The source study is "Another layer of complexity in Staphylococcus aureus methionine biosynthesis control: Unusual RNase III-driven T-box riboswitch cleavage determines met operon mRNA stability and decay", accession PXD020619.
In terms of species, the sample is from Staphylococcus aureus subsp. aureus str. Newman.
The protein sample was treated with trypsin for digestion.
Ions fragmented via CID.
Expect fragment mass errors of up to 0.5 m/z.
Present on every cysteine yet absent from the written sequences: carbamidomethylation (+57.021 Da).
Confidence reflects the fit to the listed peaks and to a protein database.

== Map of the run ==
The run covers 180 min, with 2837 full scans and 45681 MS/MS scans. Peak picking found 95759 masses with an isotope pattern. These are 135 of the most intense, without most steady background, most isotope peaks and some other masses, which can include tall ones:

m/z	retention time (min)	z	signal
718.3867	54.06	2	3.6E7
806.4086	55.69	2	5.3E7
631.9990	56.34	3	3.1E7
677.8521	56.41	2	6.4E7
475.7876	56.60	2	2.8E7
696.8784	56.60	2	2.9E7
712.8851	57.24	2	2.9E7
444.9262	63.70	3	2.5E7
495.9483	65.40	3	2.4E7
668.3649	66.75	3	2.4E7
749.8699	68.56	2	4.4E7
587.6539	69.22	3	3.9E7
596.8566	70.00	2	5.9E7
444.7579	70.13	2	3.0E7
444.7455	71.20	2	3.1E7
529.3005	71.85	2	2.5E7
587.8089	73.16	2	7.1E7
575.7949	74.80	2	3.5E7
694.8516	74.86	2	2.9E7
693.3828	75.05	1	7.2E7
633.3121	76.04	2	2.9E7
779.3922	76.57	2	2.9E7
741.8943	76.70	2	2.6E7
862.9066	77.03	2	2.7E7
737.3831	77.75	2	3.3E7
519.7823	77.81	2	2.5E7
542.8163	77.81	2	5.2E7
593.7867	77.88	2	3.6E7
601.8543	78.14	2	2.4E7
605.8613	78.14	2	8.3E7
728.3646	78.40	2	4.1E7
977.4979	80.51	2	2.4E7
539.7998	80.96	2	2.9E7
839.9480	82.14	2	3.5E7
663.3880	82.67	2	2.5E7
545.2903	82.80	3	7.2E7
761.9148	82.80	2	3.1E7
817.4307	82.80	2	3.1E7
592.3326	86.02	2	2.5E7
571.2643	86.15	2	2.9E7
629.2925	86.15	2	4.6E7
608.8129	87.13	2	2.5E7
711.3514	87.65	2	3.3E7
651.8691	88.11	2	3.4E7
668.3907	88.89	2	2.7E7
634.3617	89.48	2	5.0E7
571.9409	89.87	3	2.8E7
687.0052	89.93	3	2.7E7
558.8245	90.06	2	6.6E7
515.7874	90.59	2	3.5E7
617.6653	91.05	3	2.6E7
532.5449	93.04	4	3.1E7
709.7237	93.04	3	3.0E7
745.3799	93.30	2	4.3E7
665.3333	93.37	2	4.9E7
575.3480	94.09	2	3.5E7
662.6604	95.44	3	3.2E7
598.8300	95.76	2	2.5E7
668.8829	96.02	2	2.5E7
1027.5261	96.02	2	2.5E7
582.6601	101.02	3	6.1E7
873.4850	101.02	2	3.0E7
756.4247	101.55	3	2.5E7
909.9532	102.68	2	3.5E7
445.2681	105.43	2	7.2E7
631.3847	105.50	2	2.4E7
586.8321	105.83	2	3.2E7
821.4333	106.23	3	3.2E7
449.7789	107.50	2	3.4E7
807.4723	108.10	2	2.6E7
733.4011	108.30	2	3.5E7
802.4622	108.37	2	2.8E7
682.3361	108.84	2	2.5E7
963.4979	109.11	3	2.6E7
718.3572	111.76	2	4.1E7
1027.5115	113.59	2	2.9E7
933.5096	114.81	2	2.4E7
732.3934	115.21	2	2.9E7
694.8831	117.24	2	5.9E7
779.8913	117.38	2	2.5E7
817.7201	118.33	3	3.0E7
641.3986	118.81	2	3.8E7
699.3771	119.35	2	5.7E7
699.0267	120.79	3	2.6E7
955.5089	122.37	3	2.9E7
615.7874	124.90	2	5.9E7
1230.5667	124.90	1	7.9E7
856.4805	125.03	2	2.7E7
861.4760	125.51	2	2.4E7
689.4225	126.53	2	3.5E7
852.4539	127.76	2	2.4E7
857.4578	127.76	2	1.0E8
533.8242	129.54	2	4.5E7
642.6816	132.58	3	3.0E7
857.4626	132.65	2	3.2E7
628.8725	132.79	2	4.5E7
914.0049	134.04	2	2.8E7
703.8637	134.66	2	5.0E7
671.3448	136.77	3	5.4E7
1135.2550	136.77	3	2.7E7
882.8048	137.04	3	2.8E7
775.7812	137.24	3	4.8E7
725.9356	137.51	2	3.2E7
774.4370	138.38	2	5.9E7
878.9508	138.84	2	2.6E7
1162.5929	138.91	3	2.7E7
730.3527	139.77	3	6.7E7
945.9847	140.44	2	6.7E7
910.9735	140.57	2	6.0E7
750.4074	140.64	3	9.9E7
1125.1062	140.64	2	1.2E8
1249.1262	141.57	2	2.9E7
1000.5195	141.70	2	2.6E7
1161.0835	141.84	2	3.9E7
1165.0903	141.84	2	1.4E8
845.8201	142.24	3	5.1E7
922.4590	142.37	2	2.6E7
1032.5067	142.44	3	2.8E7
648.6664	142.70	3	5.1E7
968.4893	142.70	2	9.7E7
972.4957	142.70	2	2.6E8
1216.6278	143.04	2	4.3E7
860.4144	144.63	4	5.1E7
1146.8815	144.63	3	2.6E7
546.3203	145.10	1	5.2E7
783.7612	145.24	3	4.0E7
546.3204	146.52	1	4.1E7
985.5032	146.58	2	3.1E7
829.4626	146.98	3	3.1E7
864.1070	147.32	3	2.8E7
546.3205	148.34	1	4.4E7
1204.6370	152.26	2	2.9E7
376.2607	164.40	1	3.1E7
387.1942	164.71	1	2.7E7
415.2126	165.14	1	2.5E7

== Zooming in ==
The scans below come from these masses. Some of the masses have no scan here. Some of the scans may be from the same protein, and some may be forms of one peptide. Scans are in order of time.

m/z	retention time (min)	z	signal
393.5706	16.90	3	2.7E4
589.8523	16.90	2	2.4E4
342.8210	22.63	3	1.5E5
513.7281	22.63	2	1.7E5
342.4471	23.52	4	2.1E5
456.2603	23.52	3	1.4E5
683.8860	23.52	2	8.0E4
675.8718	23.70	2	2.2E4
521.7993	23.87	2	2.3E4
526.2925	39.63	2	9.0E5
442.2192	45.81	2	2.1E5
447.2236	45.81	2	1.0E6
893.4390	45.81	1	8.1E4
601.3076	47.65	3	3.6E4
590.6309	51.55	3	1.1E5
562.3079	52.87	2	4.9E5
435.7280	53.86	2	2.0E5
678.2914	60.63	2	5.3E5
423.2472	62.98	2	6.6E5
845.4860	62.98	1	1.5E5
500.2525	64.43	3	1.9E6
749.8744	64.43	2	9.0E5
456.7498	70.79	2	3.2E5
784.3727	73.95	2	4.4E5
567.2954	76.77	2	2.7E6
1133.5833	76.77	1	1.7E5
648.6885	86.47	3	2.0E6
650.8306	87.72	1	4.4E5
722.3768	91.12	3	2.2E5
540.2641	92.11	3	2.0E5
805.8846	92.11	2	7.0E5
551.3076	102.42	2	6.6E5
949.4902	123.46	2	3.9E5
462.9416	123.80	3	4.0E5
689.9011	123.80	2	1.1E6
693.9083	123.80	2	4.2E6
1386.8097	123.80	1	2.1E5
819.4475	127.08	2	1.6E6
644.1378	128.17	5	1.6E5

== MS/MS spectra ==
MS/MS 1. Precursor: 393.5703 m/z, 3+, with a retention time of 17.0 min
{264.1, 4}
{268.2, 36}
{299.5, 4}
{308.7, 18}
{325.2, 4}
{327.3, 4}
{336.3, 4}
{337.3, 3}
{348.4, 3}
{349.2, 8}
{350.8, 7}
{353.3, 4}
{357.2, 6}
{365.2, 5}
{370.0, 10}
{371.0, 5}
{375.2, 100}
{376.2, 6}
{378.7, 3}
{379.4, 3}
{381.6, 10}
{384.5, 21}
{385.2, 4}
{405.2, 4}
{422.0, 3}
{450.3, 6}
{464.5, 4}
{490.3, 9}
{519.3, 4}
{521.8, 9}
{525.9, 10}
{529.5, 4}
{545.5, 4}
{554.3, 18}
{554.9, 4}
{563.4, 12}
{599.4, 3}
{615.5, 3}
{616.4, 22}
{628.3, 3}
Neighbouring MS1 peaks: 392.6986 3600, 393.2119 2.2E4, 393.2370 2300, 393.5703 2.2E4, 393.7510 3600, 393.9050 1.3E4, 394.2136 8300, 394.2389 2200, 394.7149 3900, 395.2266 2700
Annotated peaks: 405.2 (y3); 519.3 (y4); 616.4 (y5); 308.7 (y5(2+)); 490.3 (y8(2+)); 525.9 (y9(2+)); 554.3 (y10(2+)); 370.0 (y10(3+)); 450.3 (b5); 563.4 (b6)
Sequences that fit:
* AGAHIIPNNK[Label:13C(6)15N(2)]K[Label:13C(6)15N(2)], probability 0.99
Source protein: Ribonuclease J 2 (rnj2, Q99UJ7)

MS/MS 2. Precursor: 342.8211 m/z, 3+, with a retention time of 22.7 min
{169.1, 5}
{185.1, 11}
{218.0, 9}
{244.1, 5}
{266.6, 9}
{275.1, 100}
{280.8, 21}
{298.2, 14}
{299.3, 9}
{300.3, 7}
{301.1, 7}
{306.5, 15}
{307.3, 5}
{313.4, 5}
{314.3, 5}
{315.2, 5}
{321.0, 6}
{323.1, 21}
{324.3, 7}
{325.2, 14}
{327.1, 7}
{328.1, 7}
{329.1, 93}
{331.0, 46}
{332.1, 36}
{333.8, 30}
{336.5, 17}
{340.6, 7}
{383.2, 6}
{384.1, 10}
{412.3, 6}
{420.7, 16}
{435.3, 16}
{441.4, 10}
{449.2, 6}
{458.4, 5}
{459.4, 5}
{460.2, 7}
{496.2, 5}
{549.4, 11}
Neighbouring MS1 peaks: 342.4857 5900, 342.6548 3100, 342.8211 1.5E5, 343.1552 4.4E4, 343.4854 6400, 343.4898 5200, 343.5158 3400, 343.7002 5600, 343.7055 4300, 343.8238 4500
Annotated peaks: 185.1 (y1); 298.2 (y2); 435.3 (y3); 549.4 (y4); 275.1 (y4(2+)); 420.7 (y6(2+)); 449.2 (y7(2+)); 169.1 (b2-H2O); 329.1 (b3-H2O); 460.2 (b4-H2O)
Sequences that fit:
* EGCMNHLR[Label:13C(6)15N(4)], probability 0.99
Source protein: Probable malate:quinone oxidoreductase 2 (mqo2, P65424)

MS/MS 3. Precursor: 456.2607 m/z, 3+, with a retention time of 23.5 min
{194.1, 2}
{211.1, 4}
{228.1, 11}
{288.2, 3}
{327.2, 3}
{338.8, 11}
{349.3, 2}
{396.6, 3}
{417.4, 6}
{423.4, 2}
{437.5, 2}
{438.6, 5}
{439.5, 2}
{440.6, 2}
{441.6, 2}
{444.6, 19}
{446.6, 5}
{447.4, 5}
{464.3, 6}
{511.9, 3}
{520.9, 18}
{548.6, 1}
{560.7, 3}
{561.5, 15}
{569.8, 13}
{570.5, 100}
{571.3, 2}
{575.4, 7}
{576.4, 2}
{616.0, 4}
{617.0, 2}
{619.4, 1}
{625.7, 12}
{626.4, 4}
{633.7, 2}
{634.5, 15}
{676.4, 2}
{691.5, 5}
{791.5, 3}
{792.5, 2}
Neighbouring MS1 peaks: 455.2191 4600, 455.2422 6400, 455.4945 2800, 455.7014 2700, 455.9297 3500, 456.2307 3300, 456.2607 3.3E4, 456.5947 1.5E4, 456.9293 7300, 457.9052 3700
Annotated peaks: 349.3 (y3); 575.4 (y5); 676.4 (y6); 338.8 (y6(2+)); 791.5 (y7); 464.3 (y8(2+)); 520.9 (y9(2+)); 570.5 (y10(2+)); 634.5 (y11(2+)); 228.1 (b2); 327.2 (b3); 691.5 (b6); 511.9 (y9-H2O(2+)); 561.5 (y10-H2O(2+)); 625.7 (y11-H2O(2+) or y11-NH3(2+))
Sequences that fit:
* VQVIK[Label:13C(6)15N(2)]DTPEHGK[Label:13C(6)15N(2)], probability 0.99
Source protein: Probable malate:quinone oxidoreductase 2 (mqo2, P65424)

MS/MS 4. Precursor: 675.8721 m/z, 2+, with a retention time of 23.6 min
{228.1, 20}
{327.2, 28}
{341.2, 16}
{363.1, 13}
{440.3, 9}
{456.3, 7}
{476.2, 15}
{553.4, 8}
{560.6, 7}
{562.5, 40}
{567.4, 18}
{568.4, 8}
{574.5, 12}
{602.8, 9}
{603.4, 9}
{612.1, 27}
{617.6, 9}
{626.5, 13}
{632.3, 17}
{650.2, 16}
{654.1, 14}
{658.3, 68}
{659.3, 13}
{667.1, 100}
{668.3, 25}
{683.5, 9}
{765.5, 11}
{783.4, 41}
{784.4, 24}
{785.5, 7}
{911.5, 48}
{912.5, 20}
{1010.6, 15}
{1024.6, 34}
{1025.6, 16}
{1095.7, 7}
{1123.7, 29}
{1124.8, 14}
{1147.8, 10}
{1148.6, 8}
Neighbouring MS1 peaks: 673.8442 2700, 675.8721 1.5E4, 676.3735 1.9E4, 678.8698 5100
Relative to scan 3, the neutral mass is about 16.03 Da lighter. Shared peaks include that scan's b2 and b3. Shifted by that mass, divided by the ion's charge: scan 3's y8(2+) to 456.3, y10(2+) to 562.5, y11(2+) to 626.5.
Annotated peaks: 341.2 (y3); 567.4 (y5); 783.4 (y7); 911.5 (y8); 456.3 (y8(2+)); 1024.6 (y9); 1123.7 (y10); 562.5 (y10(2+)); 626.5 (y11(2+)); 228.1 (b2); 327.2 (b3); 440.3 (b4); 568.4 (b5); 683.5 (b6); 1010.6 (b9); 1147.8 (b10); 574.5 (b10(2+)); 602.8 (b11(2+)); 765.5 (y7-H2O); 553.4 (y10-H2O(2+)); 667.1 (precursor-H2O(2+)); 912.5 (y8+i); 1025.6 (y9+i); 1124.8 (y10+i); 1148.6 (b10+i)
Sequences that fit:
* VQVIKDTPEHGK, probability 0.99
Source protein: Probable malate:quinone oxidoreductase 2 (mqo2, P65424)

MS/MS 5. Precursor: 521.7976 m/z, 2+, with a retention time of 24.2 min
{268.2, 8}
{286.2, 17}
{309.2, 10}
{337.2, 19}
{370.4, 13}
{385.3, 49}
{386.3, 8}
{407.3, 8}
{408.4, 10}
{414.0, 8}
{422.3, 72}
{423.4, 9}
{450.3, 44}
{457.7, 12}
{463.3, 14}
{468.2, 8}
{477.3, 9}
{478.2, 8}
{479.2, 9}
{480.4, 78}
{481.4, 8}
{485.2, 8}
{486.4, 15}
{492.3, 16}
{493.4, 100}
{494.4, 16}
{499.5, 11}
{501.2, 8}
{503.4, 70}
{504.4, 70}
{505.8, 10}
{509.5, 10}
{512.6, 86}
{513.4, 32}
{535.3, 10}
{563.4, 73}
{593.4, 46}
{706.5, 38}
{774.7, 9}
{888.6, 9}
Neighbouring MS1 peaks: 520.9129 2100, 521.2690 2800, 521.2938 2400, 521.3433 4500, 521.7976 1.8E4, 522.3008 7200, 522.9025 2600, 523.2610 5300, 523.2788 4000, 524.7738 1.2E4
Relative to scan 1, the neutral mass is about 136.11 Da lighter. The peaks in common include scan 1's b5 and b6. Moved by the same mass, divided by the ion's charge: scan 1's y5 to 480.4 (y4 here), y8(2+) to 422.3 (y7(2+) here), y10(2+) to 486.4 (y9(2+) here).
Annotated peaks: 480.4 (y4); 593.4 (y5); 706.5 (y6); 422.3 (y7(2+)); 486.4 (y9(2+)); 337.2 (b4); 450.3 (b5); 563.4 (b6); 888.6 (b9); 463.3 (y4-NH3); 309.2 (a4); 512.6 (precursor-H2O(2+)); 481.4 (y4+i)
Sequences that fit:
* AGAHIIPNNK[Label:13C(6)15N(2)], probability 0.99
Source protein: Ribonuclease J 2 (rnj2, Q99UJ7)

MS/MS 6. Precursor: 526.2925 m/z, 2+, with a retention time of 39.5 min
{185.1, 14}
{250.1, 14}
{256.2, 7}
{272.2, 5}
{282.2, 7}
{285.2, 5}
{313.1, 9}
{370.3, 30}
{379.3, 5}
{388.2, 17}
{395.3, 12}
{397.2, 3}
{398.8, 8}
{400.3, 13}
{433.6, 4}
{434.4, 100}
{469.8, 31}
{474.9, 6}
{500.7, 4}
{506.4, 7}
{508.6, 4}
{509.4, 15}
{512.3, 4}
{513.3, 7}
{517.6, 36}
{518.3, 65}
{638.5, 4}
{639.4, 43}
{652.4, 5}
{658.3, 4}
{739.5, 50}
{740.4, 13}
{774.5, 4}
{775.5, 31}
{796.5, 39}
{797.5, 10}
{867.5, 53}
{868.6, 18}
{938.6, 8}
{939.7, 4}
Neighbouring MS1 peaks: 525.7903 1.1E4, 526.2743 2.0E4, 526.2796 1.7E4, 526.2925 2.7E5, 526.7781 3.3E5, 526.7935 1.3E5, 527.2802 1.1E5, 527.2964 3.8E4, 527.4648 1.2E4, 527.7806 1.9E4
Annotated peaks: 272.2 (y2); 400.3 (y3); 513.3 (y4); 739.5 (y6); 370.3 (y6(2+)); 796.5 (y7); 398.8 (y7(2+)); 867.5 (y8); 434.4 (y8(2+)); 938.6 (y9); 469.8 (y9(2+)); 256.2 (b3); 313.1 (b4); 652.4 (b7); 285.2 (a4); 185.1 (y1 or b2); 517.6 (precursor-H2O(2+)); 740.4 (y6+i); 797.5 (y7+i); 868.6 (y8+i); 939.7 (y9+i)
Sequences that fit:
* IAAGPEIQSR[Label:13C(6)15N(4)], probability 0.99
Source protein: Ribonuclease J 2 (rnj2, Q99UJ7)

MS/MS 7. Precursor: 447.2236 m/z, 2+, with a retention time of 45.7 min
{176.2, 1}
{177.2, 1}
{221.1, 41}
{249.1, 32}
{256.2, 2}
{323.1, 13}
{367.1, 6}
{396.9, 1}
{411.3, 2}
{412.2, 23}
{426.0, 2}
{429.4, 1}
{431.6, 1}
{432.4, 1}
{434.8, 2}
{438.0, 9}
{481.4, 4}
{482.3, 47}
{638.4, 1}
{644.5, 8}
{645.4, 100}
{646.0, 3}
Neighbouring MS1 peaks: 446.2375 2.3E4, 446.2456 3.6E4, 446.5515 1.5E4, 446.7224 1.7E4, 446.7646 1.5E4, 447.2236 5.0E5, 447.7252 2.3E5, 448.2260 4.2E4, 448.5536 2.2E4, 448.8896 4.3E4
Annotated peaks: 256.2 (y2); 482.3 (y4); 645.4 (y5); 323.1 (y5(2+)); 249.1 (b2); 412.2 (b3); 367.1 (y3-H2O); 221.1 (a2); 481.4 (a4); 438.0 (precursor-H2O(2+))
Sequences that fit:
* TFYPEAR[Label:13C(6)15N(4)], probability 0.99
Source protein: Probable malate:quinone oxidoreductase 2 (mqo2, P65424)

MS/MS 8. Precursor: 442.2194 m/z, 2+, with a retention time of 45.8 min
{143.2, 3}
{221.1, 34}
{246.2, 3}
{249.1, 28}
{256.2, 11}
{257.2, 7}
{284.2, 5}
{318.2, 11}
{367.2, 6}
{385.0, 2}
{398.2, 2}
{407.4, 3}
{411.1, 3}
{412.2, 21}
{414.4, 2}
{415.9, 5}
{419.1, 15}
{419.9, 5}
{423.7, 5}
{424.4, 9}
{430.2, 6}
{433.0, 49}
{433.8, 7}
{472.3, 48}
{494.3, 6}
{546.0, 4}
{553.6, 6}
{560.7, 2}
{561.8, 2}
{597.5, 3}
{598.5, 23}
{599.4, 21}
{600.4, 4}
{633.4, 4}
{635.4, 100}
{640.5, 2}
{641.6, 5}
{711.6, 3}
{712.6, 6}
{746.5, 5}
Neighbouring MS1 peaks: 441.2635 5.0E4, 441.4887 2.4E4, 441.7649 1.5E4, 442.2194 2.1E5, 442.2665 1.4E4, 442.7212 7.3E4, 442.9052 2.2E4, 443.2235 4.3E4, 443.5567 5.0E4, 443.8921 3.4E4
Against scan 7, the neutral mass is about 10.01 Da lighter. Shared peaks include scan 7's b2 and b3. Moved by the same mass, divided by the ion's charge: that scan's y2 to 246.2, y4 to 472.3, y5 to 635.4, y5(2+) to 318.2.
Annotated peaks: 246.2 (y2); 472.3 (y4); 635.4 (y5); 318.2 (y5(2+)); 249.1 (b2); 412.2 (b3); 221.1 (a2); 433.0 (precursor-H2O(2+))
Sequences that fit:
* TFYPEAR, probability 0.75
* anything else, probability 0.25
Source protein: Probable malate:quinone oxidoreductase 2 (mqo2, P65424), if the peptide is right

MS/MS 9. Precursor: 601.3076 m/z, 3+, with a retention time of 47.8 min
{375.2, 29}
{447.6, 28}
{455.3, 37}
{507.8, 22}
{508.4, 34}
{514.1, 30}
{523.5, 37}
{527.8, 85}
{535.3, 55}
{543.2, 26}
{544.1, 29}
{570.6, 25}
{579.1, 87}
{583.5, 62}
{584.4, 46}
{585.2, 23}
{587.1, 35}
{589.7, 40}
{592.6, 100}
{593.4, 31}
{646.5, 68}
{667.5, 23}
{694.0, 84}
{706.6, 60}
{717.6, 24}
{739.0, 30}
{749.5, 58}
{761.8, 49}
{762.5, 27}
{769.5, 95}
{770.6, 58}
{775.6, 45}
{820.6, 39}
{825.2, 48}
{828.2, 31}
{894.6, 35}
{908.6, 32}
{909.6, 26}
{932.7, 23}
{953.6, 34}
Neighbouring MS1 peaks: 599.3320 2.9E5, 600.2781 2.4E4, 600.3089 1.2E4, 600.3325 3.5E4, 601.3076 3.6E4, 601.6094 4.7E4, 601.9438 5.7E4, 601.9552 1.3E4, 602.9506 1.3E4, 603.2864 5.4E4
Annotated peaks: none made
Sequences that fit: unassigned

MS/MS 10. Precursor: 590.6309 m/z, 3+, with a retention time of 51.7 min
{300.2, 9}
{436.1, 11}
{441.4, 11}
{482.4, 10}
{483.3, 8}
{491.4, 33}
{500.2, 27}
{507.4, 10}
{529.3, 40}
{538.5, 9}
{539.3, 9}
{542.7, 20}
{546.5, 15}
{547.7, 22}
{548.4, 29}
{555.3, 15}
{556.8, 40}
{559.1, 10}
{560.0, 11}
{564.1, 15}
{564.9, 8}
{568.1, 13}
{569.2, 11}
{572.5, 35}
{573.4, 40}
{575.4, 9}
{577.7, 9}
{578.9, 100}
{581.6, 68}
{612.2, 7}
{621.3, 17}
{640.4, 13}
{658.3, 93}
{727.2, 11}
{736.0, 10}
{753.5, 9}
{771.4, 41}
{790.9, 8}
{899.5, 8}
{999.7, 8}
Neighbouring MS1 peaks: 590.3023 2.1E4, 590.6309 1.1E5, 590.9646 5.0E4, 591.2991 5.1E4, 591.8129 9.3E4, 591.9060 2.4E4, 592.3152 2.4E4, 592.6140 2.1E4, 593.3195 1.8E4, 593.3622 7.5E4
Annotated peaks: 300.2 (y2); 529.3 (y4); 658.3 (y5); 771.4 (y6); 899.5 (y7); 507.4 (y8(2+)); 436.1 (b7(2+)); 999.7 (b8); 500.2 (b8(2+)); 556.8 (b9(2+)); 621.3 (b10(2+)); 736.0 (b12(2+)); 640.4 (y5-H2O); 441.4 (y7-H2O(2+)); 491.4 (b8-H2O(2+)); 612.2 (b10-H2O(2+)); 753.5 (y12(2+) or y6-H2O)
Sequences that fit:
* QK[Label:13C(6)15N(2)]LDTYNQLETQDR[Label:13C(6)15N(4)], probability 0.99
Source protein: Protein-arginine kinase (mcsB, P65205)

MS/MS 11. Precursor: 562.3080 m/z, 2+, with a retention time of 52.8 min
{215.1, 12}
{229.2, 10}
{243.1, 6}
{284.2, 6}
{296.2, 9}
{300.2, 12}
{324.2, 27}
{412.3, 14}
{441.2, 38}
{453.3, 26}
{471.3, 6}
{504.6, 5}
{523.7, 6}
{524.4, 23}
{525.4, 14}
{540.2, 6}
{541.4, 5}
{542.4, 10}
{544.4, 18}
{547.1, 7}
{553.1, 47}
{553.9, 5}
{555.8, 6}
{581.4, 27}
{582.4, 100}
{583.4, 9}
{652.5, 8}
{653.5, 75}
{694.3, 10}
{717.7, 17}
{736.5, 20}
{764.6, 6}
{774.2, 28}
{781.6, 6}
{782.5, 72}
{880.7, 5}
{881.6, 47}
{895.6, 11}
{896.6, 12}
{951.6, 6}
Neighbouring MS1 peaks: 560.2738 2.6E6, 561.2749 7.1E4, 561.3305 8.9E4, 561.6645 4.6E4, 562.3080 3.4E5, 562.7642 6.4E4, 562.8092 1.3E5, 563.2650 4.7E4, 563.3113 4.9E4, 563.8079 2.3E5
Annotated peaks: 284.2 (y2); 412.3 (y3); 525.4 (y4); 582.4 (y5); 653.5 (y6); 782.5 (y7); 881.6 (y8); 441.2 (y8(2+)); 243.1 (b2); 471.3 (b4); 542.4 (b5); 764.6 (y7-H2O); 324.2 (b3-H2O); 453.3 (b4-H2O); 524.4 (b5-H2O); 581.4 (b6-H2O); 951.6 (b9-H2O); 215.1 (a2); 553.1 (precursor-H2O(2+)); 583.4 (y5+i)
Sequences that fit:
* EIVEAGLQEK[Label:13C(6)15N(2)], probability 0.99
Source protein: Ribonuclease J 2 (rnj2, Q99UJ7)

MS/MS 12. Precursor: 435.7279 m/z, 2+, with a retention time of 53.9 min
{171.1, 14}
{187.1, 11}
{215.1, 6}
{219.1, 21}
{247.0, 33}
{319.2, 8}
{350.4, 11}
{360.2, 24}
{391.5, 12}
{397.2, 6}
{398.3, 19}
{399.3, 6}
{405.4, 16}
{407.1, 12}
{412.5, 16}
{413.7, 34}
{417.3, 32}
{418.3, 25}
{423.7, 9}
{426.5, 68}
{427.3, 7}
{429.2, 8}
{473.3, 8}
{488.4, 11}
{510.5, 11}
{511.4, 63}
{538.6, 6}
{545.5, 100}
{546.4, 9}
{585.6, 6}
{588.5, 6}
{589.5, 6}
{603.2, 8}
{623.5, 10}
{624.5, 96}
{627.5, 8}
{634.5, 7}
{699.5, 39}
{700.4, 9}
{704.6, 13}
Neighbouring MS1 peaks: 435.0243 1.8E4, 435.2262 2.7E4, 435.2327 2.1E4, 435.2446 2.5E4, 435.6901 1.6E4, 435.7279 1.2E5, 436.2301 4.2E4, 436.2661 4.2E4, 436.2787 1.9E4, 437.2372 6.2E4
Annotated peaks: 398.3 (y3); 511.4 (y4); 624.5 (y5); 247.0 (b2); 360.2 (b3); 473.3 (b4); 219.1 (a2); 426.5 (precursor-H2O(2+)); 399.3 (y3+i)
Sequences that fit:
* DMILNEK[Label:13C(6)15N(2)], probability 0.90
Source protein: Ribonuclease J 2 (rnj2, Q99UJ7)

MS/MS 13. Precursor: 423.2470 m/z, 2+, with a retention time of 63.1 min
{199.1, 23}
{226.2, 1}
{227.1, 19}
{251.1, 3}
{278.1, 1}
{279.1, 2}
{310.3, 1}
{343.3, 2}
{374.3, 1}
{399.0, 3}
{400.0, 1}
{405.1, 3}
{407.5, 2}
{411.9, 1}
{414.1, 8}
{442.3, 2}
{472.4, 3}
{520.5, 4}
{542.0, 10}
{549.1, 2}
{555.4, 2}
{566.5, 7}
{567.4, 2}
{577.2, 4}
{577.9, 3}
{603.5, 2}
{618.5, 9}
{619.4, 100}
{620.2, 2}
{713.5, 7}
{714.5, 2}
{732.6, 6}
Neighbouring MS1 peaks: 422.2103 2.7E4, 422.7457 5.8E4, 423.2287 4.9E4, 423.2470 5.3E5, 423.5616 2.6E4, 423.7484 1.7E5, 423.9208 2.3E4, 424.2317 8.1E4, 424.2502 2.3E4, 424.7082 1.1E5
Annotated peaks: 343.3 (y3); 472.4 (y4); 619.4 (y5); 732.6 (y6); 227.1 (b2); 374.3 (b3); 199.1 (a2); 620.2 (y5+i)
Sequences that fit:
* LLFESTK[Label:13C(6)15N(2)], probability 0.98
Source protein: Ribonuclease J 2 (rnj2, Q99UJ7)

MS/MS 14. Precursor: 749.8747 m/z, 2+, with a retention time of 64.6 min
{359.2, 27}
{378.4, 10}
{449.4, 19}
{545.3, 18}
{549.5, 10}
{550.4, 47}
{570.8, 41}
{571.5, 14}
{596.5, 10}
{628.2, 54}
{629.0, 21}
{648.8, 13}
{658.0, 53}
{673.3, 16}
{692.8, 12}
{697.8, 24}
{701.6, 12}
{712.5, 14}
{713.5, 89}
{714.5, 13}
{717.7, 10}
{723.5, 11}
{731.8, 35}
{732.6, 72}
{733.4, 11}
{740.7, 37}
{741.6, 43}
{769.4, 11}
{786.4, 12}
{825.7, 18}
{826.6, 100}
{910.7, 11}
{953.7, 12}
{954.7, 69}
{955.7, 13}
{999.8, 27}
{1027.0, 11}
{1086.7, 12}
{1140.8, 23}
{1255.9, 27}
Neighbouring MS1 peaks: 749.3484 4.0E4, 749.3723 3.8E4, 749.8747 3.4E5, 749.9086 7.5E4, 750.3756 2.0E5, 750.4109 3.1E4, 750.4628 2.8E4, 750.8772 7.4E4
Annotated peaks: 378.4 (y3); 449.4 (y4); 550.4 (y5); 713.5 (y6); 826.6 (y7); 954.7 (y8); 1140.8 (y9); 570.8 (y9(2+)); 1255.9 (y10); 628.2 (y10(2+)); 359.2 (b3); 545.3 (b4); 673.3 (b5); 786.4 (b6); 658.0 (b11(2+)); 769.4 (b6-NH3); 740.7 (precursor-H2O(2+)); 714.5 (y6+i); 955.7 (y8+i)
Sequences that fit:
* NEDWQLYTAGK[Label:13C(6)15N(2)]R[Label:13C(6)15N(4)], probability 0.99
Source protein: Probable malate:quinone oxidoreductase 2 (mqo2, P65424)

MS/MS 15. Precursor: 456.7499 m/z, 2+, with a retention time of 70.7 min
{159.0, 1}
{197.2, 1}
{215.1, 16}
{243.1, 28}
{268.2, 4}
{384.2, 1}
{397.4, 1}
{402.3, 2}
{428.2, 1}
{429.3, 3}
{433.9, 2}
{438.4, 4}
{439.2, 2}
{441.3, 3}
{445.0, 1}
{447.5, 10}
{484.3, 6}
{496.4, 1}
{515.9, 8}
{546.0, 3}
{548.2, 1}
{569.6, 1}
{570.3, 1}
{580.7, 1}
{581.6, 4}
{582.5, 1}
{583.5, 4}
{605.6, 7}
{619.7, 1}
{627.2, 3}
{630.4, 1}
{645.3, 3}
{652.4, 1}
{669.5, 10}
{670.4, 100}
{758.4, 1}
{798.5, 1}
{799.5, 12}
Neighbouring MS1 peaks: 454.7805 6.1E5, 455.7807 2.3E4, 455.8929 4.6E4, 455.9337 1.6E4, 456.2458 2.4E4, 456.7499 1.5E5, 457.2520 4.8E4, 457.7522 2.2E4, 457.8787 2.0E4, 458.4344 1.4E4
Annotated peaks: 268.2 (y2); 484.3 (y4); 670.4 (y5); 799.5 (y6); 243.1 (b2); 429.3 (b3); 645.3 (b5); 758.4 (b6); 627.2 (b5-H2O); 215.1 (a2); 447.5 (precursor-H2O(2+))
Sequences that fit:
* IEWSEIK[Label:13C(6)15N(2)], probability 0.99
Source protein: Ribonuclease J 2 (rnj2, Q99UJ7)

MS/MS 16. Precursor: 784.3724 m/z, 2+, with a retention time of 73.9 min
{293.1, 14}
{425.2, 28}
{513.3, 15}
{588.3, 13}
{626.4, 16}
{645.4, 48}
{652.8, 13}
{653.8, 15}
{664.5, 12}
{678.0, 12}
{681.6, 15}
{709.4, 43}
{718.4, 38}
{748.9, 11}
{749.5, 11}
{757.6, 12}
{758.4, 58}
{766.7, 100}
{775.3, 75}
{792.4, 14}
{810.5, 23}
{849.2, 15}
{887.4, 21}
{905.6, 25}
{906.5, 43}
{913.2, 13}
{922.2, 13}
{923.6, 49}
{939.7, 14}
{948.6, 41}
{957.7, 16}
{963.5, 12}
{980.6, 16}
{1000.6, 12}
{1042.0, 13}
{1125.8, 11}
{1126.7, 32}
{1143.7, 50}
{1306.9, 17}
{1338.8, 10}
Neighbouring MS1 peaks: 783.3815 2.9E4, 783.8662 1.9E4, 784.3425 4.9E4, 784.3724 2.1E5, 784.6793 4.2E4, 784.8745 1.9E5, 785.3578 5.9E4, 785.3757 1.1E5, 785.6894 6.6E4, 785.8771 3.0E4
Annotated peaks: 425.2 (y3); 588.3 (y4); 645.4 (y5); 758.4 (y6); 887.4 (y7); 1000.6 (y8); 626.4 (y10(2+)); 1338.8 (y11); 681.6 (b6); 810.5 (b7); 923.6 (b8); 980.6 (b9); 1143.7 (b10); 1306.9 (b11); 718.4 (b12(2+)); 664.5 (b6-NH3); 792.4 (b7-H2O); 905.6 (b8-H2O); 963.5 (b9-NH3); 1126.7 (b10-NH3); 775.3 (precursor-H2O(2+))
Sequences that fit:
* QTSK[Label:13C(6)15N(2)]DLELGYYEN, probability 0.99
Source protein: Probable malate:quinone oxidoreductase 2 (mqo2, P65424)

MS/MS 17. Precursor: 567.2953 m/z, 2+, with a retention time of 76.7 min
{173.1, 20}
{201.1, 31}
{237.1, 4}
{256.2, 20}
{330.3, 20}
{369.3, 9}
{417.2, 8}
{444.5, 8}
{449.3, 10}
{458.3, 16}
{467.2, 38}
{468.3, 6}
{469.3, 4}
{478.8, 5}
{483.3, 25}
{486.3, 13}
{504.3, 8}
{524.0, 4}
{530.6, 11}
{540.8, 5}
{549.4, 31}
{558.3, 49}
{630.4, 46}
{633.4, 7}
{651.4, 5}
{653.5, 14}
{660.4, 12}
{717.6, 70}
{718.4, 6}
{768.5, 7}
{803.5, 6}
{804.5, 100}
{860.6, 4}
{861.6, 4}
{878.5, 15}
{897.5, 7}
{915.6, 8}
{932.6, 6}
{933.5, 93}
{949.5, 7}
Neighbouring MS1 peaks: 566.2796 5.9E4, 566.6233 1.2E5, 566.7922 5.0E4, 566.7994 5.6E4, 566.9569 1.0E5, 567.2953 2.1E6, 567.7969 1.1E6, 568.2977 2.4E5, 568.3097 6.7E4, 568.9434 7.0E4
Annotated peaks: 256.2 (y2); 369.3 (y3); 483.3 (y4); 630.4 (y5); 717.6 (y6); 804.5 (y7); 933.5 (y8); 467.2 (y8(2+)); 524.0 (y9(2+)); 201.1 (b2); 330.3 (b3); 417.2 (b4); 504.3 (b5); 651.4 (b6); 878.5 (b8); 949.5 (b9); 915.6 (y8-H2O); 458.3 (y8-H2O(2+)); 486.3 (b5-H2O); 633.4 (b6-H2O); 860.6 (b8-H2O); 932.6 (b9-NH3); 173.1 (a2); 558.3 (precursor-H2O(2+)); 718.4 (y6+i)
Sequences that fit:
* SLESSFNIAR[Label:13C(6)15N(4)], probability 0.99
Source protein: Ribonuclease J 2 (rnj2, Q99UJ7)

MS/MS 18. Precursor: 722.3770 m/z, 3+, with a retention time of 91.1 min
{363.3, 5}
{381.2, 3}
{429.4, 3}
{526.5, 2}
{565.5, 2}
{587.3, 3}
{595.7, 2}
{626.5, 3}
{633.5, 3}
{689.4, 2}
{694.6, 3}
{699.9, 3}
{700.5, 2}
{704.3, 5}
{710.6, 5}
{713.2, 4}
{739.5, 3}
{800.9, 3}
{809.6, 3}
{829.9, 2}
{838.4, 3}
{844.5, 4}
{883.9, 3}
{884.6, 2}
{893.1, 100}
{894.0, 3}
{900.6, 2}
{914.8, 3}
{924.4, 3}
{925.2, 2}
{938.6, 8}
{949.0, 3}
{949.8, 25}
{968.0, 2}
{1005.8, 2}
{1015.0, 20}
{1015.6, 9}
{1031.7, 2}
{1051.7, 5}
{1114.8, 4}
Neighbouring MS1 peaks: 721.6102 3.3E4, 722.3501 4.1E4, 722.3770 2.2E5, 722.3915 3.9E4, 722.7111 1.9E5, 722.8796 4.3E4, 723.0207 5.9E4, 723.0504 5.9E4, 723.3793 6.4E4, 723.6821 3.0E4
Annotated peaks: 429.4 (y3); 694.6 (y5); 809.6 (y6); 938.6 (y7); 1051.7 (y8); 626.5 (y10(2+)); 844.5 (y14(2+)); 893.1 (y15(2+)); 949.8 (y16(2+)); 1015.0 (y17(2+)); 381.2 (b3); 1114.8 (b10); 363.3 (b3-H2O); 700.5 (a6)
Sequences that fit:
* K[Label:13C(6)15N(2)]MIPSYGESLIEDEK[Label:13C(6)15N(2)]LMR[Label:13C(6)15N(4)], probability 0.99
Source protein: Probable malate:quinone oxidoreductase 2 (mqo2, P65424)

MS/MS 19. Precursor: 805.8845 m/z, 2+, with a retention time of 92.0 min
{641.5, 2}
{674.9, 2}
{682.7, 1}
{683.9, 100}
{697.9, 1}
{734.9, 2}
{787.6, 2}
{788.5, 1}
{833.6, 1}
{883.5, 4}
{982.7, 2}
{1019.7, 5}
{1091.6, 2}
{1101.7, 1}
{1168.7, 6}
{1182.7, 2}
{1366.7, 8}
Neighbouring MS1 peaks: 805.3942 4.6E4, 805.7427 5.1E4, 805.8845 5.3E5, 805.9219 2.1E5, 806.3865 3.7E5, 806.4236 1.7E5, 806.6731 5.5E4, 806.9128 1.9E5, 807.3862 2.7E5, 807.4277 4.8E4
Annotated peaks: 833.6 (y7); 1019.7 (y9); 1182.7 (y10); 1366.7 (y12); 683.9 (y12(2+)); 1091.6 (b10); 674.9 (y12-H2O(2+))
Sequences that fit:
* MIPSYGESLIEDEK, probability 0.90
Source protein: Probable malate:quinone oxidoreductase 2 (mqo2, P65424)

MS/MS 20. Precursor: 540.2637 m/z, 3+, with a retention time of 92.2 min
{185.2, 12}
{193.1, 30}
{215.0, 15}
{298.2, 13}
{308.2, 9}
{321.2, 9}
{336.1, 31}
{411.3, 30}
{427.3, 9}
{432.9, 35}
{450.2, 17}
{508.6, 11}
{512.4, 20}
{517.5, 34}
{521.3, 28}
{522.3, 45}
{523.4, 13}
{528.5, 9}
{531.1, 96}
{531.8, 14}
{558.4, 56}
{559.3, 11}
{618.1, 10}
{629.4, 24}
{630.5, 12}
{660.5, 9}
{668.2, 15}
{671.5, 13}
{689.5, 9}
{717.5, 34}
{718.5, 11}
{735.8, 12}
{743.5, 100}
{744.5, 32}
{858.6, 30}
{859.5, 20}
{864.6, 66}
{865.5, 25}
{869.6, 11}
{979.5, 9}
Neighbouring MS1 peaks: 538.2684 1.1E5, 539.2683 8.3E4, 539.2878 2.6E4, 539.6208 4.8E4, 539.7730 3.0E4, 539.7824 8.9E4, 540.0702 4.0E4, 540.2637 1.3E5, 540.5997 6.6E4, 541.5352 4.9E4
Annotated peaks: 321.2 (y5(2+)); 668.2 (b12(2+))
Sequences that fit:
* MIPSYGESLIEDEK[Label:13C(6)15N(2)], probability 0.60
* anything else, probability 0.40
Source protein: Probable malate:quinone oxidoreductase 2 (mqo2, P65424), if the peptide is right

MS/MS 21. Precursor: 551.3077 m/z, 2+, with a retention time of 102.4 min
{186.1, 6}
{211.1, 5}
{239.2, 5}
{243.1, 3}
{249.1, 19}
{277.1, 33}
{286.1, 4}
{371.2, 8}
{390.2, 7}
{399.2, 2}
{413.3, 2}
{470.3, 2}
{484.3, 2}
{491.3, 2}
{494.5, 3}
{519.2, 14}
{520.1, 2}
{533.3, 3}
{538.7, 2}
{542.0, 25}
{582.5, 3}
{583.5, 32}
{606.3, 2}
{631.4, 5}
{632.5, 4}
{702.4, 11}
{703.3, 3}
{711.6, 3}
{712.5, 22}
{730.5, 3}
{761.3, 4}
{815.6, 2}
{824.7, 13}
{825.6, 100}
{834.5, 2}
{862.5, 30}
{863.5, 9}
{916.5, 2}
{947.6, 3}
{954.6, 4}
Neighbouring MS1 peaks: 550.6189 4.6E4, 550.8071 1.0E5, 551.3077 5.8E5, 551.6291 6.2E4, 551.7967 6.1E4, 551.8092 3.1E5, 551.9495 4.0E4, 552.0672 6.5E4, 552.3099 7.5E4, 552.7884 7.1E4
Annotated peaks: 583.5 (y5); 712.5 (y6); 825.6 (y7); 954.6 (y8); 277.1 (b2); 390.2 (b3); 519.2 (b4); 834.5 (b7); 947.6 (b8); 249.1 (a2); 491.3 (a4); 542.0 (precursor-H2O(2+)); 520.1 (b4+i)
Sequences that fit:
* FELEPAFIK[Label:13C(6)15N(2)], probability 0.99
Source protein: Uncharacterized protein (NWMN_0267, A0A0H3K6P7)

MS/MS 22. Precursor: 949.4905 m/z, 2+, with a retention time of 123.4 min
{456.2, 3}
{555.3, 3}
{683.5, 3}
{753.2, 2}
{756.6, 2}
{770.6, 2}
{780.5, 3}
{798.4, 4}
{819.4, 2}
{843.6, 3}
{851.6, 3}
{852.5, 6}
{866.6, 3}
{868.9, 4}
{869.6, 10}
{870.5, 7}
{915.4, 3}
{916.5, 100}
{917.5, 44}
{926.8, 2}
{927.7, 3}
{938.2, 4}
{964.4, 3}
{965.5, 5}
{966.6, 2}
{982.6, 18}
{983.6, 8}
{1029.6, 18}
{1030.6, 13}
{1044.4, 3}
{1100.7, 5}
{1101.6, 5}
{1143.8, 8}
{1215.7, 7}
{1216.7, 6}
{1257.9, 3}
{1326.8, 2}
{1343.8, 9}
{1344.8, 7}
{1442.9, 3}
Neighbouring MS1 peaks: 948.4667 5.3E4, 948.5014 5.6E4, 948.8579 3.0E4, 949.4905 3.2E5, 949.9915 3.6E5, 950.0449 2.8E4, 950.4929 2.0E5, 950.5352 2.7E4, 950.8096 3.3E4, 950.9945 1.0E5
Annotated peaks: 819.4 (y6); 916.5 (y7); 1029.6 (y8); 1100.7 (y9); 1215.7 (y10); 1343.8 (y11); 1442.9 (y12); 843.6 (y14(2+)); 456.2 (b4); 555.3 (b5); 683.5 (b6); 798.4 (b7); 869.6 (b8); 982.6 (b9); 780.5 (b7-H2O); 851.6 (b8-H2O); 852.5 (b8-NH3); 965.5 (b9-NH3); 870.5 (b8+i); 917.5 (y7+i); 966.6 (b9-NH3+i); 983.6 (b9+i); 1030.6 (y8+i); 1216.7 (y10+i); 1344.8 (y11+i)
Sequences that fit:
* VINEVQDALPNFELMR[Label:13C(6)15N(4)], probability 0.99
Source protein: Protein-arginine kinase (mcsB, P65205)

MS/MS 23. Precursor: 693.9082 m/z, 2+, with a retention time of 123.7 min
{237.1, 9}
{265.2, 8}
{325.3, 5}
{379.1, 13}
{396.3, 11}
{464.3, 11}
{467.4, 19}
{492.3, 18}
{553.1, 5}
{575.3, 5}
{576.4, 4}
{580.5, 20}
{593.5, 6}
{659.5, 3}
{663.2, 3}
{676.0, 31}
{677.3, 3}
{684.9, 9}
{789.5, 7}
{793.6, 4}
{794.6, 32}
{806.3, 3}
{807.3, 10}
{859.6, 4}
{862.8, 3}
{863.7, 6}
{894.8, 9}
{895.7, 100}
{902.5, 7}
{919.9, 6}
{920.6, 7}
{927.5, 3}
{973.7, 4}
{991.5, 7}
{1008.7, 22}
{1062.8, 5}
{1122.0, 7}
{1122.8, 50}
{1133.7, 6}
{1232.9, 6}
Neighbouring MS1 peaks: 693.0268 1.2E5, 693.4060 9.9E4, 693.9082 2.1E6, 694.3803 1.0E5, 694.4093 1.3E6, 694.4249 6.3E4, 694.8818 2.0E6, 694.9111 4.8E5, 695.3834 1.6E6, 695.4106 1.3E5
Annotated peaks: 325.3 (y3); 396.3 (y4); 467.4 (y5); 580.5 (y6); 794.6 (y8); 895.7 (y9); 1008.7 (y10); 1122.8 (y11); 265.2 (b2); 379.1 (b3); 492.3 (b4); 593.5 (b5); 807.3 (b7); 920.6 (b8); 991.5 (b9); 1062.8 (b10); 1133.7 (b11); 1232.9 (b12); 575.3 (b5-H2O); 789.5 (b7-H2O); 902.5 (b8-H2O); 973.7 (b9-H2O); 237.1 (a2); 464.3 (a4); 684.9 (precursor-H2O(2+))
Sequences that fit:
* TYNITTLLAAAVK[Label:13C(6)15N(2)], probability 0.99
Source protein: Probable malate:quinone oxidoreductase 2 (mqo2, P65424)

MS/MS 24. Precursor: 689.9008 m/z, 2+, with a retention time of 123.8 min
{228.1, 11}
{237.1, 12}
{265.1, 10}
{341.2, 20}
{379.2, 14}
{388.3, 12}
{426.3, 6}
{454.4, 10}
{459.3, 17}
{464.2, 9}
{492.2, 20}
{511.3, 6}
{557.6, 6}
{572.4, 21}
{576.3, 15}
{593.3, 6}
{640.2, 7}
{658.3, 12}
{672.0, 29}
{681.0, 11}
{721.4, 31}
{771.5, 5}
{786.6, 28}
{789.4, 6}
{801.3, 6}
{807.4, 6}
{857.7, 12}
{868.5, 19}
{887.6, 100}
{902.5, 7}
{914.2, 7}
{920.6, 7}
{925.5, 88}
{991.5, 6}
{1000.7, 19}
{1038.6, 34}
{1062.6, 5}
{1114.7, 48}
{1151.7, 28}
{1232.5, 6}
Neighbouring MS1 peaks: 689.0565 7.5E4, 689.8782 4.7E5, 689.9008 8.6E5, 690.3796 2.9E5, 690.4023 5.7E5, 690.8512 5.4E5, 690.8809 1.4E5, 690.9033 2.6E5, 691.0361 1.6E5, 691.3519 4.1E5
Compared with scan 23, the neutral mass is about 8.01 Da lighter. The peaks in common include that scan's b2, b3, b4, b5, b7, b8, b9 and b10. Moved by the same mass: that scan's y4 to 388.3, y5 to 459.3, y6 to 572.4, y8 to 786.6, y9 to 887.6.
Annotated peaks: 388.3 (y4); 459.3 (y5); 572.4 (y6); 786.6 (y8); 887.6 (y9); 1000.7 (y10); 1114.7 (y11); 265.1 (b2); 379.2 (b3); 492.2 (b4); 593.3 (b5); 807.4 (b7); 920.6 (b8); 991.5 (b9); 1062.6 (b10); 576.3 (b5-NH3); 789.4 (b7-H2O); 902.5 (b8-H2O); 237.1 (a2); 464.2 (a4); 681.0 (precursor-H2O(2+))
Sequences that fit:
* TYNITTLLAAAVK, probability 0.99
Source protein: Probable malate:quinone oxidoreductase 2 (mqo2, P65424)

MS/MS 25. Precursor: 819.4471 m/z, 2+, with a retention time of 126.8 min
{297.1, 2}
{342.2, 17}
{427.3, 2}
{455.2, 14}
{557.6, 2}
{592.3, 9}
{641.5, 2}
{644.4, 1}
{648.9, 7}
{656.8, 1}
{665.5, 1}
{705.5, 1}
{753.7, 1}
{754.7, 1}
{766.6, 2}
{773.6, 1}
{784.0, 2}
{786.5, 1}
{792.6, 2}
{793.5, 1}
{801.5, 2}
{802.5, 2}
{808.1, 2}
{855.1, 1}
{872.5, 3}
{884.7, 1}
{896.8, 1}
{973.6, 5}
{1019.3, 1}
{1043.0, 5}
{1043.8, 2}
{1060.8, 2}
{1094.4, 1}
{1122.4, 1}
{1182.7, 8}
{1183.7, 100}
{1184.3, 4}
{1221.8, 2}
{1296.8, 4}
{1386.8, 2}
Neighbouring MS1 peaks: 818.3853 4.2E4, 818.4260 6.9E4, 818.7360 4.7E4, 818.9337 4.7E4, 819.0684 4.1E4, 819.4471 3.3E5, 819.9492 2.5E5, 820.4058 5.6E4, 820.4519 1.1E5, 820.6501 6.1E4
Annotated peaks: 872.5 (y7); 973.6 (y8); 1183.7 (y10); 592.3 (y10(2+)); 1296.8 (y11); 648.9 (y11(2+)); 342.2 (b3); 455.2 (b4); 665.5 (b6); 766.6 (b7); 1386.8 (b12); 427.3 (a4)
Sequences that fit:
* DLLIPITEVDNYPK[Label:13C(6)15N(2)], probability 0.99
Source protein: Ribonuclease J 2 (rnj2, Q99UJ7)

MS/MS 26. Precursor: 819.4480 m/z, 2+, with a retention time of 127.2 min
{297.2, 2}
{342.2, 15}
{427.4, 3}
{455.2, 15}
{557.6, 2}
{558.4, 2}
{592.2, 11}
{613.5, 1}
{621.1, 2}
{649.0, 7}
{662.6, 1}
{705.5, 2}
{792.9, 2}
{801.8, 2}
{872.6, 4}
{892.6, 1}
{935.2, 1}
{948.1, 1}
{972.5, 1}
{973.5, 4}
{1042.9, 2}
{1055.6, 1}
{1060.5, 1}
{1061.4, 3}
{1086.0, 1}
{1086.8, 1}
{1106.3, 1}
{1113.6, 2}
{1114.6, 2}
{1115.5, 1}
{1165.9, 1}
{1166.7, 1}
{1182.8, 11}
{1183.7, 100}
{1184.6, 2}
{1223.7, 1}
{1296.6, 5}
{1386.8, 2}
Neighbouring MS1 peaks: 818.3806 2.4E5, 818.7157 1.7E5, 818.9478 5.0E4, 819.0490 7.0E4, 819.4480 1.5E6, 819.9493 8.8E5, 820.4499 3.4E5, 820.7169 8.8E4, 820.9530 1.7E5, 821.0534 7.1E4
The same precursor as scan 25 and at about the same time. Shared peaks include scan 25's b4, b12, y7, y8, y10, y10(2+), y11 and y11(2+).
Annotated peaks: 872.6 (y7); 973.5 (y8); 1183.7 (y10); 592.2 (y10(2+)); 1296.6 (y11); 649.0 (y11(2+)); 705.5 (y12(2+)); 342.2 (b3); 455.2 (b4); 1223.7 (b11); 1386.8 (b12); 427.4 (a4); 1184.6 (y10+i)
Sequences that fit:
* DLLIPITEVDNYPK[Label:13C(6)15N(2)], probability 0.99
Source protein: Ribonuclease J 2 (rnj2, Q99UJ7)

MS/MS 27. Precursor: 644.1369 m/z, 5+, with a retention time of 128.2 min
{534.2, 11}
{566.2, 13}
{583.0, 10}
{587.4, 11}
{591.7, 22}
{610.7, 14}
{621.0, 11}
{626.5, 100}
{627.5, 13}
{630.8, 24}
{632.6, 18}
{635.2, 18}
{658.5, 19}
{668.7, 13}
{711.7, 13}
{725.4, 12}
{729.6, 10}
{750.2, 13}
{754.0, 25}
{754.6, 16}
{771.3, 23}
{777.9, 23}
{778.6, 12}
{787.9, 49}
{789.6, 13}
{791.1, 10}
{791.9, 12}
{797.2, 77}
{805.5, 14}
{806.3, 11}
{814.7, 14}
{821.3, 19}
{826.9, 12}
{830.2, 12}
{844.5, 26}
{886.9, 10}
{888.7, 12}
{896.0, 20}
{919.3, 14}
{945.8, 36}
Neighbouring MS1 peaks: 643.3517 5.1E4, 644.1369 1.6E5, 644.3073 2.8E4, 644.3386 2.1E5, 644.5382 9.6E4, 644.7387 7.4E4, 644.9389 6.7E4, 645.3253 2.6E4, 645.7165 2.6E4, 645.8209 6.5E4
Annotated peaks: 658.5 (y6); 729.6 (y7); 844.5 (y8); 888.7 (y16(2+)); 814.7 (b16(2+)); 945.8 (b18(2+)); 896.0 (b17(2+) or y25(3+))
Sequences that fit:
* GIFLTHGHEHAIGAVSYVLEQLDAPVYGSK[Label:13C(6)15N(2)], probability 0.90
Source protein: Ribonuclease J 2 (rnj2, Q99UJ7)

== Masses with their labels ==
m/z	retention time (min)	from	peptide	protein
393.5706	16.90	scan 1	AGAHIIPNNK[Label:13C(6)15N(2)]K[Label:13C(6)15N(2)]	rnj2
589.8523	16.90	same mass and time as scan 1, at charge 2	AGAHIIPNNK[Label:13C(6)15N(2)]K[Label:13C(6)15N(2)]	rnj2
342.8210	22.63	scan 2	EGCMNHLR[Label:13C(6)15N(4)]	mqo2
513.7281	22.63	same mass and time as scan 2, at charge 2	EGCMNHLR[Label:13C(6)15N(4)]	mqo2
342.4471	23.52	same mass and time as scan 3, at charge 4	VQVIK[Label:13C(6)15N(2)]DTPEHGK[Label:13C(6)15N(2)]	mqo2
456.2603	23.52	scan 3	VQVIK[Label:13C(6)15N(2)]DTPEHGK[Label:13C(6)15N(2)]	mqo2
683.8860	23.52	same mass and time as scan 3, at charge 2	VQVIK[Label:13C(6)15N(2)]DTPEHGK[Label:13C(6)15N(2)]	mqo2
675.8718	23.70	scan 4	VQVIKDTPEHGK	mqo2
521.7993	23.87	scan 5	AGAHIIPNNK[Label:13C(6)15N(2)]	rnj2
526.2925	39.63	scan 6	IAAGPEIQSR[Label:13C(6)15N(4)]	rnj2
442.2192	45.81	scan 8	TFYPEAR (uncertain)	mqo2, if the peptide is right
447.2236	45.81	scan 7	TFYPEAR[Label:13C(6)15N(4)]	mqo2
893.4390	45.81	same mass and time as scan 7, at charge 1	TFYPEAR[Label:13C(6)15N(4)]	mqo2
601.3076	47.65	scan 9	unknown	-
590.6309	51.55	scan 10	QK[Label:13C(6)15N(2)]LDTYNQLETQDR[Label:13C(6)15N(4)]	mcsB
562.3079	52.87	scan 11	EIVEAGLQEK[Label:13C(6)15N(2)]	rnj2
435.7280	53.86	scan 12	DMILNEK[Label:13C(6)15N(2)]	rnj2
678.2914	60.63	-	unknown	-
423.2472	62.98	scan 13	LLFESTK[Label:13C(6)15N(2)]	rnj2
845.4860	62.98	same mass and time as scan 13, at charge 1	LLFESTK[Label:13C(6)15N(2)]	rnj2
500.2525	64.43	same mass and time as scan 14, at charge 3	NEDWQLYTAGK[Label:13C(6)15N(2)]R[Label:13C(6)15N(4)]	mqo2
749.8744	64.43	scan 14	NEDWQLYTAGK[Label:13C(6)15N(2)]R[Label:13C(6)15N(4)]	mqo2
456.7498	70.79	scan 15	IEWSEIK[Label:13C(6)15N(2)]	rnj2
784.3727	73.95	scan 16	QTSK[Label:13C(6)15N(2)]DLELGYYEN	mqo2
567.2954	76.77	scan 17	SLESSFNIAR[Label:13C(6)15N(4)]	rnj2
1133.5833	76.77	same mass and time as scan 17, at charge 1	SLESSFNIAR[Label:13C(6)15N(4)]	rnj2
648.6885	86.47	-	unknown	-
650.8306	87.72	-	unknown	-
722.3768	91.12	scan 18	K[Label:13C(6)15N(2)]MIPSYGESLIEDEK[Label:13C(6)15N(2)]LMR[Label:13C(6)15N(4)]	mqo2
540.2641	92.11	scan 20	MIPSYGESLIEDEK[Label:13C(6)15N(2)] (uncertain)	mqo2, if the peptide is right
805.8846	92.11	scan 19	MIPSYGESLIEDEK	mqo2
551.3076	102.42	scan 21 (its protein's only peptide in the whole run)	FELEPAFIK[Label:13C(6)15N(2)]	Uncharacterized protein (A0A0H3K6P7) (rests on one peptide)
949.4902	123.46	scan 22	VINEVQDALPNFELMR[Label:13C(6)15N(4)]	mcsB
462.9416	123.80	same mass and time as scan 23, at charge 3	TYNITTLLAAAVK[Label:13C(6)15N(2)]	mqo2
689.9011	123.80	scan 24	TYNITTLLAAAVK	mqo2
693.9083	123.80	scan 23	TYNITTLLAAAVK[Label:13C(6)15N(2)]	mqo2
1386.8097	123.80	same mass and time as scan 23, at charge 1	TYNITTLLAAAVK[Label:13C(6)15N(2)]	mqo2
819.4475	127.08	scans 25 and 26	DLLIPITEVDNYPK[Label:13C(6)15N(2)]	rnj2
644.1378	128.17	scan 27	GIFLTHGHEHAIGAVSYVLEQLDAPVYGSK[Label:13C(6)15N(2)]	rnj2

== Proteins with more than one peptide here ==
- Scans 1, 5, 6, 11, 12, 13, 15, 17, 25, 26 and 27: 10 peptides of Ribonuclease J 2 (rnj2, Q99UJ7). These scans cover residues 71-100, 261-270, 280-293, 354-364, 430-436, 482-491, 512-521, 523-529 and 539-545 of its 557 residues.
- Scans 2, 3, 4, 7, 14, 16, 18, 19, 23 and 24: 8 peptides of Probable malate:quinone oxidoreductase 2 (mqo2, P65424). These scans cover residues 342-354, 371-409, 464-481 and 486-498 of its 498 residues. Scans 8 and 20 may belong here too.
- Scans 10 and 22: 2 peptides of Protein-arginine kinase (mcsB, P65205). These scans cover residues 51-66 and 246-259 of its 335 residues.